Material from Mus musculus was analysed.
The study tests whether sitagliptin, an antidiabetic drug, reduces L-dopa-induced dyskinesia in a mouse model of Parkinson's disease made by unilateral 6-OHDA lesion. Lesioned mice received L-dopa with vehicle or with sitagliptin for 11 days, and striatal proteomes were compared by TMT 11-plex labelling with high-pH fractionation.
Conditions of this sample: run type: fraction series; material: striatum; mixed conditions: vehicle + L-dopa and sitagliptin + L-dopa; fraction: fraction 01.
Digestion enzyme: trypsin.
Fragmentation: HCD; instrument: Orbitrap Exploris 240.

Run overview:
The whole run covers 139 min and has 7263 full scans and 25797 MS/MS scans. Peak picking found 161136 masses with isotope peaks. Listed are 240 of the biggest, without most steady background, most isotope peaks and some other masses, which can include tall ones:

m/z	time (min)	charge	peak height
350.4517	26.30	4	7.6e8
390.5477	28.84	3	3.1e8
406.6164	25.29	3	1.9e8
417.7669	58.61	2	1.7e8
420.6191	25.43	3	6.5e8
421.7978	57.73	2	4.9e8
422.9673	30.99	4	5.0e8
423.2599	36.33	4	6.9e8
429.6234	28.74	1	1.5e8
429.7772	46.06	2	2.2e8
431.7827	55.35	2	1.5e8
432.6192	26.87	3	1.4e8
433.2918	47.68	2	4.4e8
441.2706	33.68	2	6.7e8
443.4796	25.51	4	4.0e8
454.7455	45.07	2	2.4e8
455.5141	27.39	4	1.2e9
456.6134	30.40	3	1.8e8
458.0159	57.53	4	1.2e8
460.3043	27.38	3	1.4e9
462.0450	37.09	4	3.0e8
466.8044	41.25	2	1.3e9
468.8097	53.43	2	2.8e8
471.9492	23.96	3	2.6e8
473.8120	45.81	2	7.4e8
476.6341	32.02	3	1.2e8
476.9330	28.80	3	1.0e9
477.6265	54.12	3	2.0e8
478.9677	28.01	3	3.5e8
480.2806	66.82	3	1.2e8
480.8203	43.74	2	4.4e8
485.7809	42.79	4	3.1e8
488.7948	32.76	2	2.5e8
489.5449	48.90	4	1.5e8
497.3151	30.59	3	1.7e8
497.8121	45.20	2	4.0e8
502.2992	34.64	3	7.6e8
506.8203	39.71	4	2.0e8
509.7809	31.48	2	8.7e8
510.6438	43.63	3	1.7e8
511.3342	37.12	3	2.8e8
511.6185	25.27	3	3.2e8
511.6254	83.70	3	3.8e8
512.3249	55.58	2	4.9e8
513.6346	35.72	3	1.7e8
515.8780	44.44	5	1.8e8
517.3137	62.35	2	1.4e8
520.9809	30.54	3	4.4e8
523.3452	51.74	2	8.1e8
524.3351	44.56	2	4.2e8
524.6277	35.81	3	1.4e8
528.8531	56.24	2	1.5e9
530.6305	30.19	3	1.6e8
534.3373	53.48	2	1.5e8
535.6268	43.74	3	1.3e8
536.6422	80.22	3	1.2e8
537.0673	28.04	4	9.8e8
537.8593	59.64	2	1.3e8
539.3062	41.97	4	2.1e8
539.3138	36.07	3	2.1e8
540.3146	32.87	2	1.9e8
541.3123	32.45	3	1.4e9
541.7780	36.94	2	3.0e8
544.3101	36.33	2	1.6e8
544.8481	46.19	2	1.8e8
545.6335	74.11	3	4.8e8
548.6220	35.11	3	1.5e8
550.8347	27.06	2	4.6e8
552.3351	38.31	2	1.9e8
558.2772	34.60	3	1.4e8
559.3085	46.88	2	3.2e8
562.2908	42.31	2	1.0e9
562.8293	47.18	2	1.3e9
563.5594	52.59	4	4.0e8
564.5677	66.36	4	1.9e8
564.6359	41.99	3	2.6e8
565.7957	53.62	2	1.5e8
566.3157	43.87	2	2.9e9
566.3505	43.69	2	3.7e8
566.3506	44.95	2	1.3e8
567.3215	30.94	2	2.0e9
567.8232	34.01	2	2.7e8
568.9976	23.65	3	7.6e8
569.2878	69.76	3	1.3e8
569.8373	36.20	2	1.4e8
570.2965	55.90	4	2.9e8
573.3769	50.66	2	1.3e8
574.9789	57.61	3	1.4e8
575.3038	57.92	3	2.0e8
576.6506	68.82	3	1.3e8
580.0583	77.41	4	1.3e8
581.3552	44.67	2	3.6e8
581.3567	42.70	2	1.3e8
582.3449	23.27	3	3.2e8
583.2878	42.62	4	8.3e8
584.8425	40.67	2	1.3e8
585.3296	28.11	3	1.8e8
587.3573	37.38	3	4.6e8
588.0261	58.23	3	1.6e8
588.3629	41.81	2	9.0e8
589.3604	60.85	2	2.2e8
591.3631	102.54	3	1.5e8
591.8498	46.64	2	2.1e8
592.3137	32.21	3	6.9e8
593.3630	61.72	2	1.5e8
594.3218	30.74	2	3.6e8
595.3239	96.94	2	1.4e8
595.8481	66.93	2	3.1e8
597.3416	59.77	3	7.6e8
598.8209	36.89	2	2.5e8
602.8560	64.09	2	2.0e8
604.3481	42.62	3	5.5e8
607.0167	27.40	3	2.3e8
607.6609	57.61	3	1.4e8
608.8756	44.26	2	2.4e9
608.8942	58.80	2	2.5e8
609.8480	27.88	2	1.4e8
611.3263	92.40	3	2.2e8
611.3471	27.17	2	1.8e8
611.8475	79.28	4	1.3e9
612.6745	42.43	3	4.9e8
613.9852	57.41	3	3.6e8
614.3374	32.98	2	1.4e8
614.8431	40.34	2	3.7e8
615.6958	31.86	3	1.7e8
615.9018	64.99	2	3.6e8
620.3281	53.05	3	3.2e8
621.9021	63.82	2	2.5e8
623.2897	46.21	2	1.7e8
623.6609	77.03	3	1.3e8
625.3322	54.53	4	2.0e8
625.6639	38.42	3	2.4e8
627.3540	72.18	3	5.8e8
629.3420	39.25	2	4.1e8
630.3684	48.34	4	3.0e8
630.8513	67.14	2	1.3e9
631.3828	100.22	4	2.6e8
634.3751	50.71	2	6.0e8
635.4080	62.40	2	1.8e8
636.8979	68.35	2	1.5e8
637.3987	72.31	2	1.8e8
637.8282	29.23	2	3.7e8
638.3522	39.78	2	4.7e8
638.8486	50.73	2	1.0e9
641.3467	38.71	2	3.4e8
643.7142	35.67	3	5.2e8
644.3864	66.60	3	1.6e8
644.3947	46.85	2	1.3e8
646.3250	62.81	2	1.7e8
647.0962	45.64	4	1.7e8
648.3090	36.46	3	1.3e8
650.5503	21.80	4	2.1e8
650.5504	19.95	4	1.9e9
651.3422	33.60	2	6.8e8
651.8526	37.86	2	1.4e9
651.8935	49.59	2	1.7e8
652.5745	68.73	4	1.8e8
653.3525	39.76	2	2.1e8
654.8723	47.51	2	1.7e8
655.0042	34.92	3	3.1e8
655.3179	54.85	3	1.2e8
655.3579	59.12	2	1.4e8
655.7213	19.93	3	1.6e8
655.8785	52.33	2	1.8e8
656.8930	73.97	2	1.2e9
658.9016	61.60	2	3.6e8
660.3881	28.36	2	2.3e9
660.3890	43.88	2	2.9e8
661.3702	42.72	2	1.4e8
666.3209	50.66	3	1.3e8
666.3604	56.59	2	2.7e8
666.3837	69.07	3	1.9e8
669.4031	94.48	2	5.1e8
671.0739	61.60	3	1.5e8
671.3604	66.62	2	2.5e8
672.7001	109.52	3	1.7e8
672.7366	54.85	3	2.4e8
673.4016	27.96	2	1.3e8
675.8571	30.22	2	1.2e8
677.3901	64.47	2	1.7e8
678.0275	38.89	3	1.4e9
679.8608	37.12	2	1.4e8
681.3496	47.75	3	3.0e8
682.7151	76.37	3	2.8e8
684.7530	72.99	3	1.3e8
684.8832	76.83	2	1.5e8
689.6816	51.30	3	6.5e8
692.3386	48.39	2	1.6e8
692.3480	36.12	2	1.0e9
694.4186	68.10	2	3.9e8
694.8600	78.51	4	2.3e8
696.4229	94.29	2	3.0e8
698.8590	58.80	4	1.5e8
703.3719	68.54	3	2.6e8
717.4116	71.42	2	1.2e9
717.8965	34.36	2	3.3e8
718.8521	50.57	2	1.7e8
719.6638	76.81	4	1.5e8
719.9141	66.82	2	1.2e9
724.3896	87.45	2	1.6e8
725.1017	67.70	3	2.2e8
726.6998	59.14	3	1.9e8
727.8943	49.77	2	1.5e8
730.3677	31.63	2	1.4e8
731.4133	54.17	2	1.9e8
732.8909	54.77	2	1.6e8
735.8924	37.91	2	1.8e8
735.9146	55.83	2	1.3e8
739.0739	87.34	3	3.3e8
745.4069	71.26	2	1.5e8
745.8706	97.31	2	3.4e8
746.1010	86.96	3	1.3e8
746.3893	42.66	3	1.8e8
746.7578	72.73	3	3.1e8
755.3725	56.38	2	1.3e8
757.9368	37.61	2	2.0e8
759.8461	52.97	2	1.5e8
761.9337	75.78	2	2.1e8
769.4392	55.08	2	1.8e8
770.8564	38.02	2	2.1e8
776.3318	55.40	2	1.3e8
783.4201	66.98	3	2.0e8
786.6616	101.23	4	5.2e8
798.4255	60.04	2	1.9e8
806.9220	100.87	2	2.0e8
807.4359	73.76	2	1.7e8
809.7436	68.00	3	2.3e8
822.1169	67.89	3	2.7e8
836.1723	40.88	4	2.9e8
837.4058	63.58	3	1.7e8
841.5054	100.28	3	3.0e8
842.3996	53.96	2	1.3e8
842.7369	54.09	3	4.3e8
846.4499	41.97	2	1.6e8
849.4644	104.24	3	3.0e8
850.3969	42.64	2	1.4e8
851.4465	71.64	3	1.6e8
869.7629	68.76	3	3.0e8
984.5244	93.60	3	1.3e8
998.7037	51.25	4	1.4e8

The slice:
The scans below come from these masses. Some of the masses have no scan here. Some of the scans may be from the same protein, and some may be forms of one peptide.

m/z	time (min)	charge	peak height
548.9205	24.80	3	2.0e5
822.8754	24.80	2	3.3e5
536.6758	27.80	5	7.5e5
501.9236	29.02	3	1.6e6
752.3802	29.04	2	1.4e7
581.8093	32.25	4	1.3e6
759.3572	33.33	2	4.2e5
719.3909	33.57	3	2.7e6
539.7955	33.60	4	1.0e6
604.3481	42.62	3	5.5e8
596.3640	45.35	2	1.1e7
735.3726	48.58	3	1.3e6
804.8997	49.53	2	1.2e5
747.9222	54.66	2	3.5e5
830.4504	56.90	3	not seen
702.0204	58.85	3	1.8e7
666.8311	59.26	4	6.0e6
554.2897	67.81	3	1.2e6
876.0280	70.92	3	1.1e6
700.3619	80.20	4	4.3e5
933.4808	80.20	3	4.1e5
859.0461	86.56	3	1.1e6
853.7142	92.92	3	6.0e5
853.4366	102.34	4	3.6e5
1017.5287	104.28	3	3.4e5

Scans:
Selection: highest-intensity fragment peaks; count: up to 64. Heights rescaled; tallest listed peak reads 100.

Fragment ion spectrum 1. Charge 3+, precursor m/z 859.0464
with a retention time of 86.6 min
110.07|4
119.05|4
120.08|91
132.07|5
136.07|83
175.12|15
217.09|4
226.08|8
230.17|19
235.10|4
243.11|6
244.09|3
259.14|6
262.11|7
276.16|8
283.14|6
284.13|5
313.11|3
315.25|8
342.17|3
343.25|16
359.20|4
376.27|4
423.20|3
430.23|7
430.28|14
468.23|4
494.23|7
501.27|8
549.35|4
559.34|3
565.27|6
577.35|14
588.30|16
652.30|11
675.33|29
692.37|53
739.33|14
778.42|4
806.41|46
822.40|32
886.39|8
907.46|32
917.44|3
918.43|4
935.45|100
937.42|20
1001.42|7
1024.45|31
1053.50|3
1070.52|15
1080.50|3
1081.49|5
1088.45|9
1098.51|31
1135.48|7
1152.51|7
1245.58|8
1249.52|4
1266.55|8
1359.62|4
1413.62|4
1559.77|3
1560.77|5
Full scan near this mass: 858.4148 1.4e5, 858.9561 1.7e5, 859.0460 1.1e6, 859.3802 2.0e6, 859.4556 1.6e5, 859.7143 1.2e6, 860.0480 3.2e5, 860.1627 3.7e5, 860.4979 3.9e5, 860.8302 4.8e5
Assignments: [(120.08, "Imm-F"), (136.07, "Imm-Y"), (175.12, "y1"), (217.09, "internal SF-H2O"), (226.08, "internal NE-H2O"), (230.17, "whole tag"), (235.10, "internal SF"), (243.11, "internal NQ"), (244.09, "internal NE"), (259.14, "y2-NH3"), (262.11, "internal FN"), (276.16, "y2"), (283.14, "y5++"), (315.25, "a1"), (343.25, "b1"), (359.20, "y3-CH4SO"), (423.20, "y3"), (430.23, "y4-CH4SO"), (430.28, "b2"), (494.23, "y4"), (501.27, "y5-CH4SO"), (549.35, "a3"), (559.34, "b3-H2O"), (565.27, "y5"), (577.35, "b3"), (588.30, "y6-CH4SO"), (652.30, "y6"), (675.33, "y7-CH4SO"), (692.37, "b4"), (739.33, "y7"), (778.42, "a5"), (806.41, "b5"), (822.40, "y8-CH4SO"), (886.39, "y8"), (907.46, "a6"), (917.44, "b6-H2O"), (918.43, "b6-NH3"), (935.45, "b6"), (937.42, "y9-CH4SO"), (1001.42, "y9"), (1024.45, "y10-CH4SO"), (1070.52, "a7"), (1080.50, "b7-H2O"), (1081.49, "b7-NH3"), (1088.45, "y10"), (1098.51, "b7"), (1152.51, "y11-CH4SO"), (1245.58, "b8"), (1266.55, "y12-CH4SO"), (1359.62, "b9"), (1413.62, "y13-CH4SO")]
Best candidate: (+229.16)-ISFDNEYFNQSDFSSAAM(+15.99)TR, 0.99

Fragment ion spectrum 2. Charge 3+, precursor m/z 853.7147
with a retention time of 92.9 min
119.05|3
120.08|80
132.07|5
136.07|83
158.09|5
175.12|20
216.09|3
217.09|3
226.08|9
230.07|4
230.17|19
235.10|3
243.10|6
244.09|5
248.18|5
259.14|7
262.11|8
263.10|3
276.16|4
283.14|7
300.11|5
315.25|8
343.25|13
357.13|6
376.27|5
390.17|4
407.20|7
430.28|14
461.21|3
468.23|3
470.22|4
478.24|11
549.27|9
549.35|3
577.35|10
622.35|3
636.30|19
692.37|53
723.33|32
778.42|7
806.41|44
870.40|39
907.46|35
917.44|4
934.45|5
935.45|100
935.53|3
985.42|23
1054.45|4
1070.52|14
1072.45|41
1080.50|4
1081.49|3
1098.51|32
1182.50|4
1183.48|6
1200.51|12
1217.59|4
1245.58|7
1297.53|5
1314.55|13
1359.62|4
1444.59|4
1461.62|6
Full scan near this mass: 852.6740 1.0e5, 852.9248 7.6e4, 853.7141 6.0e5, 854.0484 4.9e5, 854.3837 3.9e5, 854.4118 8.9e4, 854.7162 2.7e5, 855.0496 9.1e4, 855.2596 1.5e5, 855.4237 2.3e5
Against scan 1, the neutral mass is about 16.00 Da lighter. The peaks in common include scan 1's b4, b5, b6, b7, b8, b9, y1 and y2. Moved by the same mass: scan 1's y3 to 407.20, y4 to 478.24, y5 to 549.27, y6 to 636.30, y7 to 723.33.
Assignments: [(120.08, "Imm-F"), (136.07, "Imm-Y"), (158.09, "y1-NH3"), (175.12, "y1"), (216.09, "internal QS"), (217.09, "internal SF-H2O"), (226.08, "internal NE-H2O"), (230.07, "internal DN"), (230.17, "whole tag"), (235.10, "internal SF"), (243.10, "internal NQ"), (244.09, "internal NE"), (259.14, "y2-NH3"), (262.11, "internal FN"), (263.10, "internal FD"), (276.16, "y2"), (315.25, "a1"), (343.25, "b1"), (390.17, "y3-NH3"), (407.20, "y3"), (430.28, "b2"), (461.21, "y4-NH3"), (478.24, "y4"), (549.27, "y5"), (549.35, "a3"), (577.35, "b3"), (636.30, "y6"), (692.37, "b4"), (723.33, "y7"), (778.42, "a5"), (806.41, "b5"), (870.40, "y8"), (907.46, "a6"), (917.44, "b6-H2O"), (935.45, "b6"), (985.42, "y9"), (1054.45, "y10-H2O"), (1070.52, "a7"), (1072.45, "y10"), (1080.50, "b7-H2O"), (1081.49, "b7-NH3"), (1098.51, "b7"), (1182.50, "y11-H2O"), (1183.48, "y11-NH3"), (1200.51, "y11"), (1217.59, "a8"), (1245.58, "b8"), (1297.53, "y12-NH3"), (1314.55, "y12"), (1359.62, "b9"), (1444.59, "y13-NH3"), (1461.62, "y13")]
Best candidate: (+229.16)-ISFDNEYFNQSDFSSAAMTR, 0.99

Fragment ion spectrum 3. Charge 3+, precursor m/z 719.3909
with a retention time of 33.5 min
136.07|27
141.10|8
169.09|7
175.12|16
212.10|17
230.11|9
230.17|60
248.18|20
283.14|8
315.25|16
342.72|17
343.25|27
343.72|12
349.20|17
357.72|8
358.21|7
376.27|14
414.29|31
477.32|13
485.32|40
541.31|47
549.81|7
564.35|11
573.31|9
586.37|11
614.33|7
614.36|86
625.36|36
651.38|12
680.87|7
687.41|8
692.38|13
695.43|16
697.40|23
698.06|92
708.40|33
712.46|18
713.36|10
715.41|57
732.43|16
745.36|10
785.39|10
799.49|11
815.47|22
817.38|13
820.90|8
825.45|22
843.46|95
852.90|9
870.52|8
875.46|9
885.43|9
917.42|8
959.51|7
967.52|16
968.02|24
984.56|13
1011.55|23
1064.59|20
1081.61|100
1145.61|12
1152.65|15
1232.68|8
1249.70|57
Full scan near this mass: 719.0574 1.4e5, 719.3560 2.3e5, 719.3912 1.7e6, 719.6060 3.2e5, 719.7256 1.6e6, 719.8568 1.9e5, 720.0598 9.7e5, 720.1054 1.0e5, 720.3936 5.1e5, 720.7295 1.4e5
Assignments: [(175.12, "y1"), (230.17, "whole tag"), (283.14, "internal APN"), (315.25, "a1"), (343.25, "b1"), (414.29, "b2"), (485.32, "b3"), (541.31, "y8-CH4SO++"), (573.31, "y8++"), (586.37, "a4"), (614.36, "b4"), (687.41, "a5"), (697.40, "b5-H2O"), (698.06, "parent-CH4SO+++"), (712.46, "y4-CH4SO"), (715.41, "b5"), (799.49, "y5-CH4SO"), (815.47, "a6"), (825.45, "b6-H2O"), (843.46, "b6"), (870.52, "y6-CH4SO"), (984.56, "y7-CH4SO"), (1011.55, "b8"), (1081.61, "y8-CH4SO"), (1145.61, "y8"), (1152.65, "y9-CH4SO"), (1249.70, "y10-CH4SO")]
Best candidate: (+229.16)-LAAETQPAPNASPM(+15.99)K(+229.16)R, 0.99

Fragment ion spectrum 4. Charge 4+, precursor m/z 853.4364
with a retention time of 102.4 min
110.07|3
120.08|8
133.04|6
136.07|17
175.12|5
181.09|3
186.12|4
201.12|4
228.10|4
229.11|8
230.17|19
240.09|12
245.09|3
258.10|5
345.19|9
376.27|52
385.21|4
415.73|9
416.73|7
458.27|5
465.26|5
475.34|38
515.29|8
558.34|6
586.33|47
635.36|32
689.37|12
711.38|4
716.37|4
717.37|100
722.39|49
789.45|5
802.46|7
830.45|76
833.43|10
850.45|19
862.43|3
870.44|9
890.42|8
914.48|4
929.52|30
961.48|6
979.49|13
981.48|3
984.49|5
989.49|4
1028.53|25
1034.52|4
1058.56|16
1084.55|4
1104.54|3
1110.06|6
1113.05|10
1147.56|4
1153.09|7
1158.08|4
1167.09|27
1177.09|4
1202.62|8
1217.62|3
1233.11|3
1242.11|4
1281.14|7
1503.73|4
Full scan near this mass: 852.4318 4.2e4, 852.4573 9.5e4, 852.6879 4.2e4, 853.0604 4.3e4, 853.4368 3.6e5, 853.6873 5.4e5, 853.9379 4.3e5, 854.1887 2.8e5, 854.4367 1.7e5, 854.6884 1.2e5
Assignments: [(133.04, "Imm-C(cam)"), (136.07, "Imm-Y"), (201.12, "internal TV"), (229.11, "internal VE"), (230.17, "whole tag"), (240.09, "internal EQ-H2O"), (258.10, "internal EQ"), (345.19, "b1"), (376.27, "y1"), (385.21, "internal LDR"), (416.73, "y5-H2O++"), (458.27, "b2"), (475.34, "y2"), (515.29, "b3"), (558.34, "a4"), (586.33, "b4"), (635.36, "y3"), (689.37, "a5"), (717.37, "b5"), (722.39, "y4"), (802.46, "a6"), (830.45, "b6"), (833.43, "y5-NH3"), (850.45, "y5"), (870.44, "y12++"), (914.48, "b15++"), (929.52, "b7"), (961.48, "y6-H2O"), (979.49, "y6"), (984.49, "y14++"), (1028.53, "b17++"), (1058.56, "b8"), (1084.55, "y16++"), (1104.54, "y17-NH3++"), (1110.06, "b18++"), (1113.05, "y17++"), (1158.08, "b19-H2O++"), (1167.09, "b19++"), (1177.09, "y18++"), (1281.14, "b21++")]
Best candidate: (+229.16)-DLGAMIVEQGTVLDRIDYNVEQSC(+57.02)VK(+229.16), 0.99

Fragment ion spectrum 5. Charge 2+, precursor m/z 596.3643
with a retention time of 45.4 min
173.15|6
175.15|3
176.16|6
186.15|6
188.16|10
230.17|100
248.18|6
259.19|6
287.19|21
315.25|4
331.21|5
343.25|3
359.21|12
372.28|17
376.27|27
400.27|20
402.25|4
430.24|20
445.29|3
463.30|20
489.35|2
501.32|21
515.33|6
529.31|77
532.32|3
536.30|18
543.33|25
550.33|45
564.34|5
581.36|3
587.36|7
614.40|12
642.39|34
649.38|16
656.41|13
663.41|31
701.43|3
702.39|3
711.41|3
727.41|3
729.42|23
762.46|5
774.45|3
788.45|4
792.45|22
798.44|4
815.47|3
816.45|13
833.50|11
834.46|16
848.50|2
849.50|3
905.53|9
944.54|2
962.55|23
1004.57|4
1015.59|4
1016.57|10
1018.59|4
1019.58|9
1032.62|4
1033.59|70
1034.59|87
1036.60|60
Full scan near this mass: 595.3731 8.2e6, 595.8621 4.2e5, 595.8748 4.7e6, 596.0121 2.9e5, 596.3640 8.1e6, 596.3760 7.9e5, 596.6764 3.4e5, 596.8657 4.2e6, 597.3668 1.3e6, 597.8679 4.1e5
Assignments: [(230.17, "whole tag"), (259.19, "a1"), (287.19, "b1"), (372.28, "a2"), (376.27, "y1"), (400.27, "b2"), (445.29, "y2-H2O"), (463.30, "y2"), (501.32, "a3"), (529.31, "b3"), (532.32, "y3-H2O"), (550.33, "y3"), (587.36, "parent-H2O++"), (614.40, "a4"), (642.39, "b4"), (663.41, "y4"), (701.43, "a5"), (711.41, "b5-H2O"), (729.42, "b5"), (774.45, "y5-H2O"), (792.45, "y5"), (798.44, "b6-H2O"), (816.45, "b6"), (905.53, "y6")]
Best candidate: (+229.16)-GLEISSK(+229.16), 0.99

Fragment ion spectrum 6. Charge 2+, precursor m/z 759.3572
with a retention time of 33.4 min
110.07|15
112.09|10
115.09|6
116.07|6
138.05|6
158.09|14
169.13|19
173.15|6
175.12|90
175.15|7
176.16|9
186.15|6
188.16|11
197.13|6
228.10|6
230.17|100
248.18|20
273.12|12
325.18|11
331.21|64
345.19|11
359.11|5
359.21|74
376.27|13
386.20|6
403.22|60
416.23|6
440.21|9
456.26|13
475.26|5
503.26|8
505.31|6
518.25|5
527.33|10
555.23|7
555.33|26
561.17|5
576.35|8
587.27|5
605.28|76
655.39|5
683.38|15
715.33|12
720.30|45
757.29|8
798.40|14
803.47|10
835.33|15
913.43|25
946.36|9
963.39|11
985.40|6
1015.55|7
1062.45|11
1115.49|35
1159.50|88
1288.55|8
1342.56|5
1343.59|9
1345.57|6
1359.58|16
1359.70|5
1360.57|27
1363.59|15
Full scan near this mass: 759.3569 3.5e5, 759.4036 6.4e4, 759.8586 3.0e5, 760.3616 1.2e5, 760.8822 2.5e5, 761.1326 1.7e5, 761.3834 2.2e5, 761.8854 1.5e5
Assignments: [(112.09, "Imm-R-NH3"), (158.09, "y1-NH3"), (169.13, "internal PV-CO"), (175.12, "y1"), (197.13, "internal PV"), (230.17, "whole tag"), (273.12, "y2-NH3"), (325.18, "internal PVQ"), (331.21, "a1"), (359.11, "internal QDD"), (359.21, "b1"), (386.20, "y3-NH3"), (403.22, "y3"), (440.21, "internal PVQD"), (456.26, "b2"), (518.25, "y4"), (527.33, "a3"), (555.23, "internal PVQDD"), (555.33, "b3"), (587.27, "y5-H2O"), (605.28, "y5"), (655.39, "a4"), (683.38, "b4"), (720.30, "y6"), (798.40, "b5"), (835.33, "y7"), (913.43, "b6"), (946.36, "y8-NH3"), (963.39, "y8"), (1062.45, "y9"), (1115.49, "b8"), (1159.50, "y10"), (1343.59, "b10")]
Best candidate: (+229.16)-EPVQDDSDLDR, 0.99

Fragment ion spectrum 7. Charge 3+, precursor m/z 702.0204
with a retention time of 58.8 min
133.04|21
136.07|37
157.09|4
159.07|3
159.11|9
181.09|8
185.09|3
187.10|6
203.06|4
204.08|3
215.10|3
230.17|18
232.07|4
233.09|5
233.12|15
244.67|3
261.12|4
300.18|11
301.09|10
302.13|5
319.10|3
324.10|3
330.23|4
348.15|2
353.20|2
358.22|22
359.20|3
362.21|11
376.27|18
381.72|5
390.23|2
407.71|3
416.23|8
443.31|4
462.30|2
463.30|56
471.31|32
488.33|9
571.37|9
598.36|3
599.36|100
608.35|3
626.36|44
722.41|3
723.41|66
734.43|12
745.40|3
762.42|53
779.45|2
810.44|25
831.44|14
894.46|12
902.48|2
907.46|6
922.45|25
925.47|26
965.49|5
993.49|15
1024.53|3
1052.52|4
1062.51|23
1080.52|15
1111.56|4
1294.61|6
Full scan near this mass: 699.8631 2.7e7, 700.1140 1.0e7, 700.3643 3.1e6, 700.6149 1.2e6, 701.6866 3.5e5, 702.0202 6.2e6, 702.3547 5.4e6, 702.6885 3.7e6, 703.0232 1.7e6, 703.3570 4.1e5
Assignments: [(133.04, "Imm-C(cam)"), (136.07, "Imm-Y"), (157.09, "internal SP-CO"), (159.07, "internal AS"), (159.11, "internal SV-CO"), (185.09, "internal SP"), (187.10, "internal SV"), (203.06, "internal DS"), (204.08, "internal C(+57.02)A-CO"), (215.10, "internal VD"), (230.17, "whole tag"), (232.07, "internal C(+57.02)A"), (233.12, "internal PY-CO"), (261.12, "internal PY"), (301.09, "internal C(+57.02)AS-H2O"), (302.13, "internal SVD"), (319.10, "internal C(+57.02)AS"), (324.10, "internal YC(+57.02)"), (330.23, "a1"), (348.15, "internal SPY"), (353.20, "y4-H2O++"), (358.22, "b1"), (362.21, "y4++"), (376.27, "y1"), (443.31, "a2"), (463.30, "y2"), (471.31, "b2"), (571.37, "a3"), (599.36, "b3"), (608.35, "y3-H2O"), (626.36, "y3"), (723.41, "y4"), (734.43, "a4"), (745.40, "b4-NH3"), (762.42, "b4"), (810.44, "y5"), (894.46, "a5"), (907.46, "y6-H2O"), (922.45, "b5"), (925.47, "y6"), (965.49, "a6"), (993.49, "b6"), (1024.53, "y7"), (1052.52, "parent++"), (1062.51, "b7-H2O"), (1080.52, "b7"), (1111.56, "y8"), (1294.61, "b9")]
Best candidate: (+229.16)-QLQYC(+57.02)ASVDSPYSK(+229.16), 0.99

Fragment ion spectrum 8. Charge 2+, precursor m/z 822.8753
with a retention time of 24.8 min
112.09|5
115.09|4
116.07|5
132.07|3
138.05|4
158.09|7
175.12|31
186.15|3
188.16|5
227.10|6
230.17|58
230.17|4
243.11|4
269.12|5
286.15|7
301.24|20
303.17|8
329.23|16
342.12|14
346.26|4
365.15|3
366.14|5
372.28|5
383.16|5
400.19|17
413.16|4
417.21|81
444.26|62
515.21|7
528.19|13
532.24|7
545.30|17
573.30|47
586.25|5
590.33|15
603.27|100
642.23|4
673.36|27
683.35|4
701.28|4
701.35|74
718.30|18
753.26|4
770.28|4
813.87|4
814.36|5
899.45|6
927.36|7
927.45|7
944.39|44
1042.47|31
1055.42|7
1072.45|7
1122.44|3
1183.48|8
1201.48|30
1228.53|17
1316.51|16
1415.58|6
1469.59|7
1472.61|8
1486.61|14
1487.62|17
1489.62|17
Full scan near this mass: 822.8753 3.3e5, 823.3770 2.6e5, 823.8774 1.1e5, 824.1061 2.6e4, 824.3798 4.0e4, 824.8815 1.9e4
Assignments: [(112.09, "Imm-R-NH3"), (158.09, "y1-NH3"), (175.12, "y1"), (227.10, "internal PE"), (230.17, "whole tag"), (243.11, "internal NQ"), (286.15, "y2-NH3"), (301.24, "a1"), (303.17, "y2"), (329.23, "b1"), (342.12, "internal PED"), (400.19, "y3-NH3"), (413.16, "internal PEDA"), (417.21, "y3"), (444.26, "b2"), (515.21, "y4-NH3"), (528.19, "internal PEDAD"), (532.24, "y4"), (545.30, "a3"), (573.30, "b3"), (586.25, "y5-NH3"), (603.27, "y5"), (642.23, "internal PEDADN"), (673.36, "a4"), (683.35, "b4-H2O"), (701.28, "y6-NH3"), (701.35, "b4"), (718.30, "y6"), (813.87, "parent-H2O++"), (814.36, "parent-NH3++"), (899.45, "a6"), (927.36, "y8-NH3"), (927.45, "b6"), (944.39, "y8"), (1042.47, "b7"), (1055.42, "y9-NH3"), (1072.45, "y9"), (1183.48, "y10-H2O"), (1201.48, "y10"), (1228.53, "b9"), (1316.51, "y11")]
Best candidate: (+229.16)-VDEQPEDADNQR, 0.99

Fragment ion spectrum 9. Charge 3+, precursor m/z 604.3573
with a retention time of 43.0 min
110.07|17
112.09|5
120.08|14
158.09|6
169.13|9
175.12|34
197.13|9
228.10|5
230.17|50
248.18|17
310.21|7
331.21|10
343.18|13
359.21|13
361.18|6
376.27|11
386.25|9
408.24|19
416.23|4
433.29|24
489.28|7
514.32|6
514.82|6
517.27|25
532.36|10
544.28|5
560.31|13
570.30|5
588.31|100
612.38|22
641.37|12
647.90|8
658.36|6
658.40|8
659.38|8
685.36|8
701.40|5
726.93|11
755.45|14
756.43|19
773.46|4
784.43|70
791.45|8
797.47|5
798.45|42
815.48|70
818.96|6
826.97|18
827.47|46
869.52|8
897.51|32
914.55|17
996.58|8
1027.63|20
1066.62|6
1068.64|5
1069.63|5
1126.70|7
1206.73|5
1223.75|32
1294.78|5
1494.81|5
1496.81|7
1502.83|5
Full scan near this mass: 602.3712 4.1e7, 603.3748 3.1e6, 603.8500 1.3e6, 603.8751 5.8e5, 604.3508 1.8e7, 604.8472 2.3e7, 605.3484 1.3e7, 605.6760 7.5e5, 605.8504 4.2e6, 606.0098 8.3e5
Assignments: [(112.09, "Imm-R-NH3"), (158.09, "y1-NH3"), (169.13, "internal PV-CO"), (175.12, "y1"), (197.13, "internal PV"), (230.17, "whole tag"), (310.21, "internal PVL"), (331.21, "a1"), (359.21, "b1"), (361.18, "y3"), (408.24, "y5++"), (416.23, "b2"), (489.28, "a3"), (514.32, "y7++"), (514.82, "y7++ iso1"), (517.27, "b3"), (560.31, "a4"), (570.30, "b4-H2O"), (588.31, "b4"), (612.38, "y9++"), (641.37, "internal PK(+229.16)GE"), (647.90, "y10++"), (685.36, "b5"), (701.40, "y4-NH3"), (726.93, "y12++"), (756.43, "a6"), (784.43, "b6"), (797.47, "y5-H2O"), (798.45, "y5-NH3"), (815.48, "y5"), (869.52, "a7"), (897.51, "b7"), (914.55, "y6"), (996.58, "b8"), (1027.63, "y7"), (1126.70, "y8"), (1206.73, "y9-NH3"), (1223.75, "y9"), (1294.78, "y10")]
Best candidate: (+229.16)-EGTAPVLVPK(+229.16)GER, 0.99

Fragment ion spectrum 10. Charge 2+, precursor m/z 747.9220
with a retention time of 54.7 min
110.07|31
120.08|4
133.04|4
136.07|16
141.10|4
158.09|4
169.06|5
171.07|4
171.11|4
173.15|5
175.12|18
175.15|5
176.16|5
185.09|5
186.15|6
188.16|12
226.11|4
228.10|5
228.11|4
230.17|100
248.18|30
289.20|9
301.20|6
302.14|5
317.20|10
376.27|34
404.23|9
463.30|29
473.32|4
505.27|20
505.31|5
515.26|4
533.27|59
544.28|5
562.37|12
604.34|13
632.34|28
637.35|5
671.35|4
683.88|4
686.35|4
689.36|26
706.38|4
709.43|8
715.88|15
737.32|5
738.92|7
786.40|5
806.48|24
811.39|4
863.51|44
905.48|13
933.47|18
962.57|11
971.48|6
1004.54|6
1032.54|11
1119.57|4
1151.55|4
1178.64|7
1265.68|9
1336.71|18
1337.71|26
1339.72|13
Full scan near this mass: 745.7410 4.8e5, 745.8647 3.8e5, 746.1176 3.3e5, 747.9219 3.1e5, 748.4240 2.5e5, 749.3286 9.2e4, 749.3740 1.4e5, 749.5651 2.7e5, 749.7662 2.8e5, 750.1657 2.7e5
Assignments: [(120.08, "Imm-F"), (230.17, "whole tag"), (289.20, "a1"), (302.14, "internal GPF"), (317.20, "b1"), (376.27, "y1"), (404.23, "b2"), (463.30, "y2"), (505.27, "a3"), (515.26, "b3-H2O"), (533.27, "b3"), (562.37, "y3"), (604.34, "a4"), (632.34, "b4"), (671.35, "b5-H2O"), (689.36, "b5"), (709.43, "y4"), (738.92, "parent-H2O++"), (786.40, "b6"), (806.48, "y5"), (863.51, "y6"), (905.48, "a7"), (933.47, "b7"), (962.57, "y7"), (1004.54, "a8"), (1032.54, "b8"), (1119.57, "b9"), (1178.64, "y9")]
Best candidate: (+229.16)-SSEVGPFVSK(+229.16), 0.99

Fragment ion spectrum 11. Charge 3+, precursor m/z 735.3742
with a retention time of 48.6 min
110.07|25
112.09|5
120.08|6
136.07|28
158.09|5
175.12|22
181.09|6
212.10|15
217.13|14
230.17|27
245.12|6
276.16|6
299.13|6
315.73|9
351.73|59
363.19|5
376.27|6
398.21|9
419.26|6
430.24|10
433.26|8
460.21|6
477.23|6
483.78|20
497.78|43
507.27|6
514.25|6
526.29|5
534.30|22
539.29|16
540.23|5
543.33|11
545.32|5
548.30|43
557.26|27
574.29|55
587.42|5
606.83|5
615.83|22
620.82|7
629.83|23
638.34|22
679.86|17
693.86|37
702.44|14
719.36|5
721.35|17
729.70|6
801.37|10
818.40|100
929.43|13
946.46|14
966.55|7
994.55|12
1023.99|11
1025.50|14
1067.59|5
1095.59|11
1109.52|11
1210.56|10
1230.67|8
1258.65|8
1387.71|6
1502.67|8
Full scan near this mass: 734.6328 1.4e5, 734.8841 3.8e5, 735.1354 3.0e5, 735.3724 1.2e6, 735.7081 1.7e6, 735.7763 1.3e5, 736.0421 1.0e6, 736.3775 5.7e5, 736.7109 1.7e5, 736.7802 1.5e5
Assignments: [(112.09, "Imm-R-NH3"), (120.08, "Imm-F"), (136.07, "Imm-Y"), (158.09, "y1-NH3"), (175.12, "y1"), (212.10, "internal PN"), (217.13, "internal PF-CO"), (230.17, "whole tag"), (245.12, "internal PF"), (276.16, "y2"), (299.13, "internal PNS"), (351.73, "b2++"), (363.19, "y3"), (433.26, "b3++"), (460.21, "y4-NH3"), (477.23, "y4"), (497.78, "b4++"), (539.29, "b5-H2O++"), (548.30, "b5++"), (557.26, "y5-NH3"), (574.29, "y5"), (587.42, "b1"), (620.82, "b6-H2O++"), (629.83, "b6++"), (693.86, "b7++"), (702.44, "b2"), (721.35, "y6"), (729.70, "parent-NH3+++"), (801.37, "y7-NH3"), (818.40, "y7"), (929.43, "y8-NH3"), (946.46, "y8"), (966.55, "a4"), (994.55, "b4"), (1067.59, "a5"), (1095.59, "b5"), (1109.52, "y9"), (1210.56, "y10"), (1258.65, "b6"), (1502.67, "y12")]
Best candidate: (+229.16)-K(+229.16)DYETYQPFPNSTR, 0.99

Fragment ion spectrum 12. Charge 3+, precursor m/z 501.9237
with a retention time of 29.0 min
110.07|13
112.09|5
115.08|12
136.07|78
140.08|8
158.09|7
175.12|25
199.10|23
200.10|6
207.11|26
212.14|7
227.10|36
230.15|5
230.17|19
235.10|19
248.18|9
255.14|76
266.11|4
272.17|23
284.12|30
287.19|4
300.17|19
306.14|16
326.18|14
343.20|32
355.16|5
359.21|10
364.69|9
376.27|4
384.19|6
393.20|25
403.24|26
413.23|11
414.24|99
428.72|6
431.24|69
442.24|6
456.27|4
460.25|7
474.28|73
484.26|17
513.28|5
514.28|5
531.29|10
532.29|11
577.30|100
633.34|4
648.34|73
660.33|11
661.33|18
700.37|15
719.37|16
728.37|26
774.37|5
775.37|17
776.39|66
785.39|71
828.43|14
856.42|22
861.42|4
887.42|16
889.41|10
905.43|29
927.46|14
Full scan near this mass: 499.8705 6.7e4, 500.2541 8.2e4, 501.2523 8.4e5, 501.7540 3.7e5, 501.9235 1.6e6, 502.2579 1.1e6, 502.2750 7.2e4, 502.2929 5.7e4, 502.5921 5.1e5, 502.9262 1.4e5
Assignments: [(112.09, "Imm-R-NH3"), (136.07, "Imm-Y"), (158.09, "y1-NH3"), (175.12, "y1"), (199.10, "internal PE-CO"), (200.10, "internal GAA"), (207.11, "internal AY-CO"), (227.10, "internal PE"), (230.17, "whole tag"), (235.10, "internal AY"), (255.14, "y2-NH3"), (266.11, "internal PEG-H2O"), (272.17, "y2"), (284.12, "internal PEG"), (287.19, "b1"), (306.14, "internal AAY"), (326.18, "y3-NH3"), (343.20, "y3"), (355.16, "internal APEG"), (403.24, "a3"), (413.23, "b3-H2O"), (414.24, "y4"), (431.24, "b3"), (484.26, "b4-H2O"), (577.30, "y5"), (648.34, "y6"), (700.37, "a6"), (719.37, "y7"), (728.37, "b6"), (776.39, "y8"), (785.39, "b7"), (828.43, "a8"), (856.42, "b8"), (887.42, "y9-H2O"), (905.43, "y9"), (927.46, "b9")]
Best candidate: (+229.16)-GGSAPEGAAYAAPR, 0.99

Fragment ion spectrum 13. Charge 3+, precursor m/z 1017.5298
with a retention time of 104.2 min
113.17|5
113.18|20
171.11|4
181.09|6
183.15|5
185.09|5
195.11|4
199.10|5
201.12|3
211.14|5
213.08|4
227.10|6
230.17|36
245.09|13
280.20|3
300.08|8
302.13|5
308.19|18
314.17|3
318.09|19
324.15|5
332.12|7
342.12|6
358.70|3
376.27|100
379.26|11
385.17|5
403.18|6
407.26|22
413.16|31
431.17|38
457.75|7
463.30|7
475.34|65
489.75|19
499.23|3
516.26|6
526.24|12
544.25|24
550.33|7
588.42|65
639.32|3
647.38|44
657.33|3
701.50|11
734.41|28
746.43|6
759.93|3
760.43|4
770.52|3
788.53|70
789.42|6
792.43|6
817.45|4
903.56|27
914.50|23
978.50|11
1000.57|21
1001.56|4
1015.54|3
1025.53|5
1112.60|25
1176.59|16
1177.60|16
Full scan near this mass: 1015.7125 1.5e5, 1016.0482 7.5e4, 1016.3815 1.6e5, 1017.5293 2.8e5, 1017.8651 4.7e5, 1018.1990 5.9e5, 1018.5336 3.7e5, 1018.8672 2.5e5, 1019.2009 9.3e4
Assignments: [(213.08, "b2-H2O"), (230.17, "whole tag"), (302.13, "internal TEA"), (308.19, "internal PPL"), (314.17, "internal EAL"), (324.15, "internal PEP"), (332.12, "internal PM(+15.99)S"), (342.12, "b3-H2O"), (358.70, "y5-H2O++"), (376.27, "y1"), (403.18, "a4"), (407.26, "internal PPLV"), (413.16, "b4-H2O"), (431.17, "b4"), (457.75, "y7-CH4SO++"), (463.30, "y2"), (489.75, "y7++"), (516.26, "a5"), (526.24, "b5-H2O"), (544.25, "b5"), (550.33, "y3"), (639.32, "b6-H2O"), (647.38, "y4"), (657.33, "b6"), (734.41, "y5"), (817.45, "y6-CH4SO"), (914.50, "y7-CH4SO"), (978.50, "y7"), (1015.54, "y8-CH4SO"), (1112.60, "y9-CH4SO"), (1176.59, "y9"), (1177.60, "y9 iso1")]
Best candidate: ETEALLQSIGISPEPPLVPTPM(+15.99)SPSSK(+229.16), 0.90

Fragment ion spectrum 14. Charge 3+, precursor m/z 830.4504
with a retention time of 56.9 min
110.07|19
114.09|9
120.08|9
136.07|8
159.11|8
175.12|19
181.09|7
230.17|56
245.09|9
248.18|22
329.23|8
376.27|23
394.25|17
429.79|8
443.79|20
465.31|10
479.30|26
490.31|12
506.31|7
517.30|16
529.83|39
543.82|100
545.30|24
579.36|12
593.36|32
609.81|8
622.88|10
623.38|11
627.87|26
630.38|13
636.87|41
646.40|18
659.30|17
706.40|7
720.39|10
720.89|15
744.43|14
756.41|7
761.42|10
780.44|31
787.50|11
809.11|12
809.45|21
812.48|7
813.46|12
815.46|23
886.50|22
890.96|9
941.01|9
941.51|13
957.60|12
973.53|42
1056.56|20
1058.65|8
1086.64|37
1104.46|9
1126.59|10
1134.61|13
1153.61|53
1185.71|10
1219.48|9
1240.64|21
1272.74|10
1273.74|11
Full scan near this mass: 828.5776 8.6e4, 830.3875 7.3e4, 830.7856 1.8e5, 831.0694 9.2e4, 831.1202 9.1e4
Assignments: [(175.12, "y1"), (230.17, "whole tag"), (245.09, "internal PM(+15.99)"), (394.25, "b3++"), (443.79, "b4++"), (479.30, "b5++"), (517.30, "y5"), (543.82, "b6++"), (593.36, "b7++"), (627.87, "b8-H2O++"), (630.38, "y6"), (636.87, "b8++"), (744.43, "y7"), (787.50, "b3"), (815.46, "y8"), (886.50, "y9"), (957.60, "b5"), (973.53, "y10"), (1056.56, "y11-CH4SO"), (1058.65, "a6"), (1086.64, "b6"), (1153.61, "y12-CH4SO"), (1185.71, "b7"), (1240.64, "y13-CH4SO"), (1272.74, "b8"), (1273.74, "b8 iso1")]
Best candidate: (+229.16)-AK(+229.16)EVAEVSPM(+15.99)SAANISIAAR, 0.99

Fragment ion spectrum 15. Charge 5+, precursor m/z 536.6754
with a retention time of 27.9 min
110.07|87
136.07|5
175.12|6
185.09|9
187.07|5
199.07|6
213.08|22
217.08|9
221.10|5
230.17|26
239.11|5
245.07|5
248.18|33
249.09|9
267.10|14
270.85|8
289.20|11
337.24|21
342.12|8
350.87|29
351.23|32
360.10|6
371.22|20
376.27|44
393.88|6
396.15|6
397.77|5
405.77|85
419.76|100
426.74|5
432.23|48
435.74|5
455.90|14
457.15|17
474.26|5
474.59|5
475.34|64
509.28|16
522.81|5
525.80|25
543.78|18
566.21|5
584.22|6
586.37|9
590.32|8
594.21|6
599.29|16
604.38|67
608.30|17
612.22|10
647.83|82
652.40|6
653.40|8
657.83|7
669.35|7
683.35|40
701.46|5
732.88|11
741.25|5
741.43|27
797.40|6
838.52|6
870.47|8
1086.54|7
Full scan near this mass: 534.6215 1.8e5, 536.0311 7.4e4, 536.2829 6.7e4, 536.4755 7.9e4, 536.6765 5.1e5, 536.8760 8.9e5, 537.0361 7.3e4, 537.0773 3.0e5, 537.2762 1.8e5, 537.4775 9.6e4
Assignments: [(110.07, "Imm-H"), (185.09, "internal PD-CO"), (187.07, "internal DA"), (199.07, "internal ES-H2O"), (213.08, "internal PD"), (217.08, "internal ES"), (230.17, "whole tag"), (239.11, "internal EH-CO"), (245.07, "internal DE"), (249.09, "internal EH-H2O"), (267.10, "internal EH"), (342.12, "internal PDE"), (350.87, "b5+++"), (351.23, "b2++"), (360.10, "internal DED"), (371.22, "y4++"), (376.27, "y1"), (393.88, "b6+++"), (396.15, "internal EEH"), (419.76, "b3++"), (426.74, "y5-H2O++"), (432.23, "b7+++"), (435.74, "y5++"), (455.90, "b8+++"), (457.15, "internal PDED"), (475.34, "y2"), (525.80, "b5++"), (543.78, "y7++"), (586.37, "y3-H2O"), (590.32, "b6++"), (599.29, "y8-H2O++"), (604.38, "y3"), (608.30, "y8++"), (647.83, "b7++"), (657.83, "y9++"), (683.35, "b8++"), (701.46, "b2"), (732.88, "b9++"), (741.43, "y4"), (797.40, "b10++"), (838.52, "b3"), (870.47, "y5"), (1086.54, "y7")]
Best candidate: (+229.16)-NK(+229.16)HPDEDAVESEEHEVK(+229.16), 0.99

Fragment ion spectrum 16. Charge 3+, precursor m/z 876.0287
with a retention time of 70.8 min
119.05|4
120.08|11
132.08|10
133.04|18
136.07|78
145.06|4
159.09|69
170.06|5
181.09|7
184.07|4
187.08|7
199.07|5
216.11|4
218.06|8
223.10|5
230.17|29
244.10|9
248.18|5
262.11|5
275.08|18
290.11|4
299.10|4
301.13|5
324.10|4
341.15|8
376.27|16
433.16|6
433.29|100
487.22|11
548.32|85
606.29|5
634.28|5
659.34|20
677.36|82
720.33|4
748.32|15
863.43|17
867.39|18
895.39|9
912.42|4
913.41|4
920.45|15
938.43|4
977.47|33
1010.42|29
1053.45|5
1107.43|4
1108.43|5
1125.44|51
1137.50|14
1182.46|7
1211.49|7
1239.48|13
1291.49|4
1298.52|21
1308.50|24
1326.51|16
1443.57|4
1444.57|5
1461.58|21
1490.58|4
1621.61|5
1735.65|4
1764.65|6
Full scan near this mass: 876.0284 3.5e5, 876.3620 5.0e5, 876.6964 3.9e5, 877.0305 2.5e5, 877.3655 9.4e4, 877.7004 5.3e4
Assignments: [(120.08, "Imm-F"), (133.04, "Imm-C(cam)"), (136.07, "Imm-Y"), (145.06, "internal SG"), (159.09, "Imm-W"), (199.07, "b2-H2O"), (216.11, "internal GW-CO"), (218.06, "internal C(+57.02)G"), (230.17, "whole tag"), (244.10, "internal GW"), (262.11, "internal FN"), (275.08, "internal C(+57.02)GG"), (301.13, "internal GGW"), (324.10, "internal YC(+57.02)"), (376.27, "y1"), (433.29, "y2"), (487.22, "b5"), (548.32, "y3"), (606.29, "a6"), (634.28, "b6"), (659.34, "y4-H2O"), (677.36, "y4"), (720.33, "a7"), (748.32, "b7"), (863.43, "y5"), (867.39, "a8"), (895.39, "b8"), (920.45, "y6"), (977.47, "y7"), (1010.42, "b9"), (1107.43, "b10-H2O"), (1108.43, "b10-H2O iso1"), (1125.44, "b10"), (1137.50, "y8"), (1182.46, "b11"), (1211.49, "a12"), (1239.48, "b12"), (1298.52, "a13"), (1308.50, "b13-H2O"), (1326.51, "b13")]
Best candidate: (+42.01)-SSGGRFNFDDGGSYC(+57.02)GGWEDGK(+229.16), 0.99

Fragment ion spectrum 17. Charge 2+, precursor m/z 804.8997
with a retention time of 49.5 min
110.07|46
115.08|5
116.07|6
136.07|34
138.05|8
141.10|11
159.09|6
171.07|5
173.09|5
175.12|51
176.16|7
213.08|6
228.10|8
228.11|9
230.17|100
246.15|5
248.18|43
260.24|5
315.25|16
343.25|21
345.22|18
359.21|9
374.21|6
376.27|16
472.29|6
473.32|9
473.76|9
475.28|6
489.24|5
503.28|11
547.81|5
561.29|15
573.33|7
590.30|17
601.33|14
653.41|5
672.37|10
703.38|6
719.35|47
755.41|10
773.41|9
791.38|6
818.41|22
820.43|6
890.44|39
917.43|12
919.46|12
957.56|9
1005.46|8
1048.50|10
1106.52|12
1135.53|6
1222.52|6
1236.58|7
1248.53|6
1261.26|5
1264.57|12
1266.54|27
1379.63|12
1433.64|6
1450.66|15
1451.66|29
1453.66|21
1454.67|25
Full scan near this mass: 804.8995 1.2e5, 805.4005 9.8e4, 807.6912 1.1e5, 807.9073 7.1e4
Assignments: [(175.12, "y1"), (230.17, "whole tag"), (246.15, "y2"), (315.25, "a1"), (343.25, "b1"), (345.22, "y3"), (475.28, "a2"), (503.28, "b2"), (561.29, "y5"), (719.35, "b4"), (791.38, "y7"), (818.41, "b5"), (890.44, "y8"), (919.46, "b6"), (1005.46, "y9"), (1048.50, "b7"), (1106.52, "y10"), (1135.53, "b8"), (1236.58, "a9"), (1248.53, "y11-H2O"), (1264.57, "b9"), (1266.54, "y11")]
Best candidate: (+229.16)-LC(+57.02)TDVTESEVAR, 0.99

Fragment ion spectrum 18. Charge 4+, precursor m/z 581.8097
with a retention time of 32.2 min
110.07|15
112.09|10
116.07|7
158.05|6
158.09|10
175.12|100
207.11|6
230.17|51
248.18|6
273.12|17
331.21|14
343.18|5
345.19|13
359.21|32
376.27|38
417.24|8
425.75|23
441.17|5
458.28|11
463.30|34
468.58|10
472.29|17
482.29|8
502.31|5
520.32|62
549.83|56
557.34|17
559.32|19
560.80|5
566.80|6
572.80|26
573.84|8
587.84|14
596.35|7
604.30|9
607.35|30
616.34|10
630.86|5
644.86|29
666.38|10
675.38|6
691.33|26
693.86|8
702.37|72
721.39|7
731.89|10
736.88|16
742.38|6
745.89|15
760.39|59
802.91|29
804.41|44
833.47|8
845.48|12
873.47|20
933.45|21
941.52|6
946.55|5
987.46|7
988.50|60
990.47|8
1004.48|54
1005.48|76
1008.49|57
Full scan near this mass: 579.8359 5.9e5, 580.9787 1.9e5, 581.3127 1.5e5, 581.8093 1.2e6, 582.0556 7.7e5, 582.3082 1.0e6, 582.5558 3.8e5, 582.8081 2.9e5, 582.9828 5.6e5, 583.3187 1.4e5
Assignments: [(110.07, "Imm-H"), (112.09, "Imm-R-NH3"), (230.17, "whole tag"), (345.19, "b1"), (376.27, "y1"), (417.24, "b5-NH3++"), (425.75, "b5++"), (458.28, "b2"), (463.30, "y2"), (482.29, "b6++"), (502.31, "y3-H2O"), (520.32, "y3"), (557.34, "b3"), (587.84, "b9++"), (607.35, "y4"), (644.86, "b10++"), (721.39, "y5"), (736.88, "b12-NH3++"), (833.47, "b5-NH3"), (946.55, "b6-NH3")]
Best candidate: (+229.16)-DLVHRLPGGNNSNNSGSK(+229.16), 0.99

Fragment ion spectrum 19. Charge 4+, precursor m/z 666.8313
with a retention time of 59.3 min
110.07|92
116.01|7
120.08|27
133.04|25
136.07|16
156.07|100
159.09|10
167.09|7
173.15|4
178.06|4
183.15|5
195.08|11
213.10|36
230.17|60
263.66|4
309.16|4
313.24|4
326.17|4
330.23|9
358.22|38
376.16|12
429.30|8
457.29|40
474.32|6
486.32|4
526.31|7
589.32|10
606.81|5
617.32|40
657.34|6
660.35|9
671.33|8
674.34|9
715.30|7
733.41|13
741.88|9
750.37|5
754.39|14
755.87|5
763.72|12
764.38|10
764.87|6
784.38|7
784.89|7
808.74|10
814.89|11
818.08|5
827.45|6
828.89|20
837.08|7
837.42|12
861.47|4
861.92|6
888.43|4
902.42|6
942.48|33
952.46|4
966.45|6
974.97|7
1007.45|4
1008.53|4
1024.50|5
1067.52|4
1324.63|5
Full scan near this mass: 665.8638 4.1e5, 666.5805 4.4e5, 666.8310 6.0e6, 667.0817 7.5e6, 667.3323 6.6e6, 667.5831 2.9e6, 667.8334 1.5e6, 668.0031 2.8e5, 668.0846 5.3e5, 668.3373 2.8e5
Assignments: [(110.07, "Imm-H"), (120.08, "Imm-F"), (133.04, "Imm-C(cam)"), (136.07, "Imm-Y"), (156.07, "y1"), (159.09, "Imm-W"), (195.08, "y2-H2O"), (213.10, "y2"), (230.17, "whole tag"), (326.17, "internal PLD"), (330.23, "a1"), (358.22, "b1"), (376.16, "y3"), (429.30, "a2"), (457.29, "b2"), (486.32, "internal QK(+229.16)"), (589.32, "a3"), (606.81, "b8++"), (617.32, "b3"), (671.33, "b9++"), (733.41, "y4"), (763.72, "b14+++"), (818.08, "b15+++"), (827.45, "b5"), (828.89, "b11++"), (837.08, "b16+++"), (837.42, "b16+++ iso1"), (861.47, "y5"), (861.92, "y11++"), (902.42, "b12++"), (942.48, "b6"), (966.45, "b13++"), (1008.53, "y6"), (1024.50, "y14++"), (1324.63, "b9-NH3")]
Best candidate: (+229.16)-QVC(+57.02)PLDNREWEFQK(+229.16)YGH, 0.99

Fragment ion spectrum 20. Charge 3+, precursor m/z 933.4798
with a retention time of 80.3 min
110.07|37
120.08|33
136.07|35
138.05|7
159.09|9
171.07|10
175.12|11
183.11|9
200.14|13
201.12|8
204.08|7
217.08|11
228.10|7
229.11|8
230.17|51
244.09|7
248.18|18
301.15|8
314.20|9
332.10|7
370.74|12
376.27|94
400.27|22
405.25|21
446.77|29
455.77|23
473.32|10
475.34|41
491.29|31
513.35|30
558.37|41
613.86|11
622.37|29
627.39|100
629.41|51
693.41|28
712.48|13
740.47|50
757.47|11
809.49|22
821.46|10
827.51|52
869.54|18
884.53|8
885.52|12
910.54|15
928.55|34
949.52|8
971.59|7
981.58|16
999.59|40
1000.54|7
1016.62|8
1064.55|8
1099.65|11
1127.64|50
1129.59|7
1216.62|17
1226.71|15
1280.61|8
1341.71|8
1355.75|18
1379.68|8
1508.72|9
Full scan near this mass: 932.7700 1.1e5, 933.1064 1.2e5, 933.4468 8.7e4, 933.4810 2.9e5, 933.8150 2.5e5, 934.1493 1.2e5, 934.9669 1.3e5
Assignments: [(136.07, "Imm-Y"), (183.11, "internal LS-H2O"), (201.12, "internal LS"), (217.08, "internal SE"), (229.11, "internal VE"), (230.17, "whole tag"), (244.09, "internal DQ"), (301.15, "internal TAQ"), (332.10, "internal SED"), (376.27, "y1"), (400.27, "b2"), (475.34, "y2"), (513.35, "b3"), (558.37, "y3-CH4SO"), (622.37, "y3"), (627.39, "b4"), (629.41, "y4-CH4SO"), (693.41, "y4"), (712.48, "a5"), (740.47, "b5"), (757.47, "y5-CH4SO"), (809.49, "b6-H2O"), (821.46, "y5"), (827.51, "b6"), (885.52, "y6-CH4SO"), (910.54, "b7-H2O"), (928.55, "b7"), (949.52, "y6"), (971.59, "a8"), (981.58, "b8-H2O"), (999.59, "b8"), (1000.54, "y7-CH4SO"), (1064.55, "y7"), (1099.65, "a9"), (1127.64, "b9"), (1129.59, "y8-CH4SO"), (1216.62, "y9-CH4SO"), (1226.71, "b10"), (1280.61, "y9"), (1355.75, "b11"), (1379.68, "y10-CH4SO"), (1508.72, "y11-CH4SO")]
Best candidate: (+229.16)-GIINLSTAQVEYSEDQQAM(+15.99)VK(+229.16), 0.99

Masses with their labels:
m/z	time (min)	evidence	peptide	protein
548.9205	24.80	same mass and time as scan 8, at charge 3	(+229.16)-VDEQPEDADNQR	Cacna1b
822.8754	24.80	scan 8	(+229.16)-VDEQPEDADNQR	Cacna1b
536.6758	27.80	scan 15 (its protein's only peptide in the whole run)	(+229.16)-NK(+229.16)HPDEDAVESEEHEVK(+229.16)	Ppp4r2 (rests on one peptide)
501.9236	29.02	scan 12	(+229.16)-GGSAPEGAAYAAPR	Ctnnd2
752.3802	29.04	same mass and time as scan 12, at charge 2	(+229.16)-GGSAPEGAAYAAPR	Ctnnd2
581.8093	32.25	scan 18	(+229.16)-DLVHRLPGGNNSNNSGSK(+229.16)	Ctnnd2
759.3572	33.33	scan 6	(+229.16)-EPVQDDSDLDR	Dync1i1
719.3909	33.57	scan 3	(+229.16)-LAAETQPAPNASPM(+15.99)K(+229.16)R	Cacna1b
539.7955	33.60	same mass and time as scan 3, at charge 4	(+229.16)-LAAETQPAPNASPM(+15.99)K(+229.16)R	Cacna1b
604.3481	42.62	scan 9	(+229.16)-EGTAPVLVPK(+229.16)GER	Cacna1b
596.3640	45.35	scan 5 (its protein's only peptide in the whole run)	(+229.16)-GLEISSK(+229.16)	Trappc9 (rests on one peptide)
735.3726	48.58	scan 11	(+229.16)-K(+229.16)DYETYQPFPNSTR	Ctnnd2
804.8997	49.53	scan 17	(+229.16)-LC(+57.02)TDVTESEVAR	Pmpcb
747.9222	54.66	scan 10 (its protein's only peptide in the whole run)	(+229.16)-SSEVGPFVSK(+229.16)	Auh (rests on one peptide)
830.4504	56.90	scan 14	(+229.16)-AK(+229.16)EVAEVSPM(+15.99)SAANISIAAR	Cacna1b
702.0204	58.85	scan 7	(+229.16)-QLQYC(+57.02)ASVDSPYSK(+229.16)	Ctnnd2
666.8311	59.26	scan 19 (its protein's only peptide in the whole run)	(+229.16)-QVC(+57.02)PLDNREWEFQK(+229.16)YGH	Rbx1 (rests on one peptide)
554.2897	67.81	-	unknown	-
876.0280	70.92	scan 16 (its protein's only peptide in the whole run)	(+42.01)-SSGGRFNFDDGGSYC(+57.02)GGWEDGK(+229.16)	Jph3 (rests on one peptide)
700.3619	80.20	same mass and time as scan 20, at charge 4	(+229.16)-GIINLSTAQVEYSEDQQAM(+15.99)VK(+229.16)	Kif1b
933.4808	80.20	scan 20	(+229.16)-GIINLSTAQVEYSEDQQAM(+15.99)VK(+229.16)	Kif1b
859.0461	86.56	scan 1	(+229.16)-ISFDNEYFNQSDFSSAAM(+15.99)TR	Kif1b
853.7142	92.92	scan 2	(+229.16)-ISFDNEYFNQSDFSSAAMTR	Kif1b
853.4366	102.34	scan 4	(+229.16)-DLGAMIVEQGTVLDRIDYNVEQSC(+57.02)VK(+229.16)	Stx16
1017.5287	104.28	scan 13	ETEALLQSIGISPEPPLVPTPM(+15.99)SPSSK(+229.16)	Dync1i1

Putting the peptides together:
- Scans 1, 2 and 20: 2 peptides of Kinesin-like protein KIF1B (Kif1b, Q60575). These scans cover residues 1034-1053 and 1743-1763 of its 1816 residues.
- Scans 3, 8, 9 and 14: 4 peptides of Voltage-dependent N-type calcium channel subunit alpha-1B (Cacna1b, O55017). These scans cover residues 738-757, 939-951, 1040-1051 and 1996-2011 of its 2327 residues.
- Scans 6 and 13: 2 peptides of Cytoplasmic dynein 1 intermediate chain 1 (Dync1i1, O88485). These scans cover residues 44-54 and 58-84 of its 628 residues.
- Scans 7, 11, 12 and 18: 4 peptides of Catenin delta-2 (Ctnnd2, O35927). These scans cover residues 280-293, 502-515, 958-975 and 1174-1187 of its 1247 residues.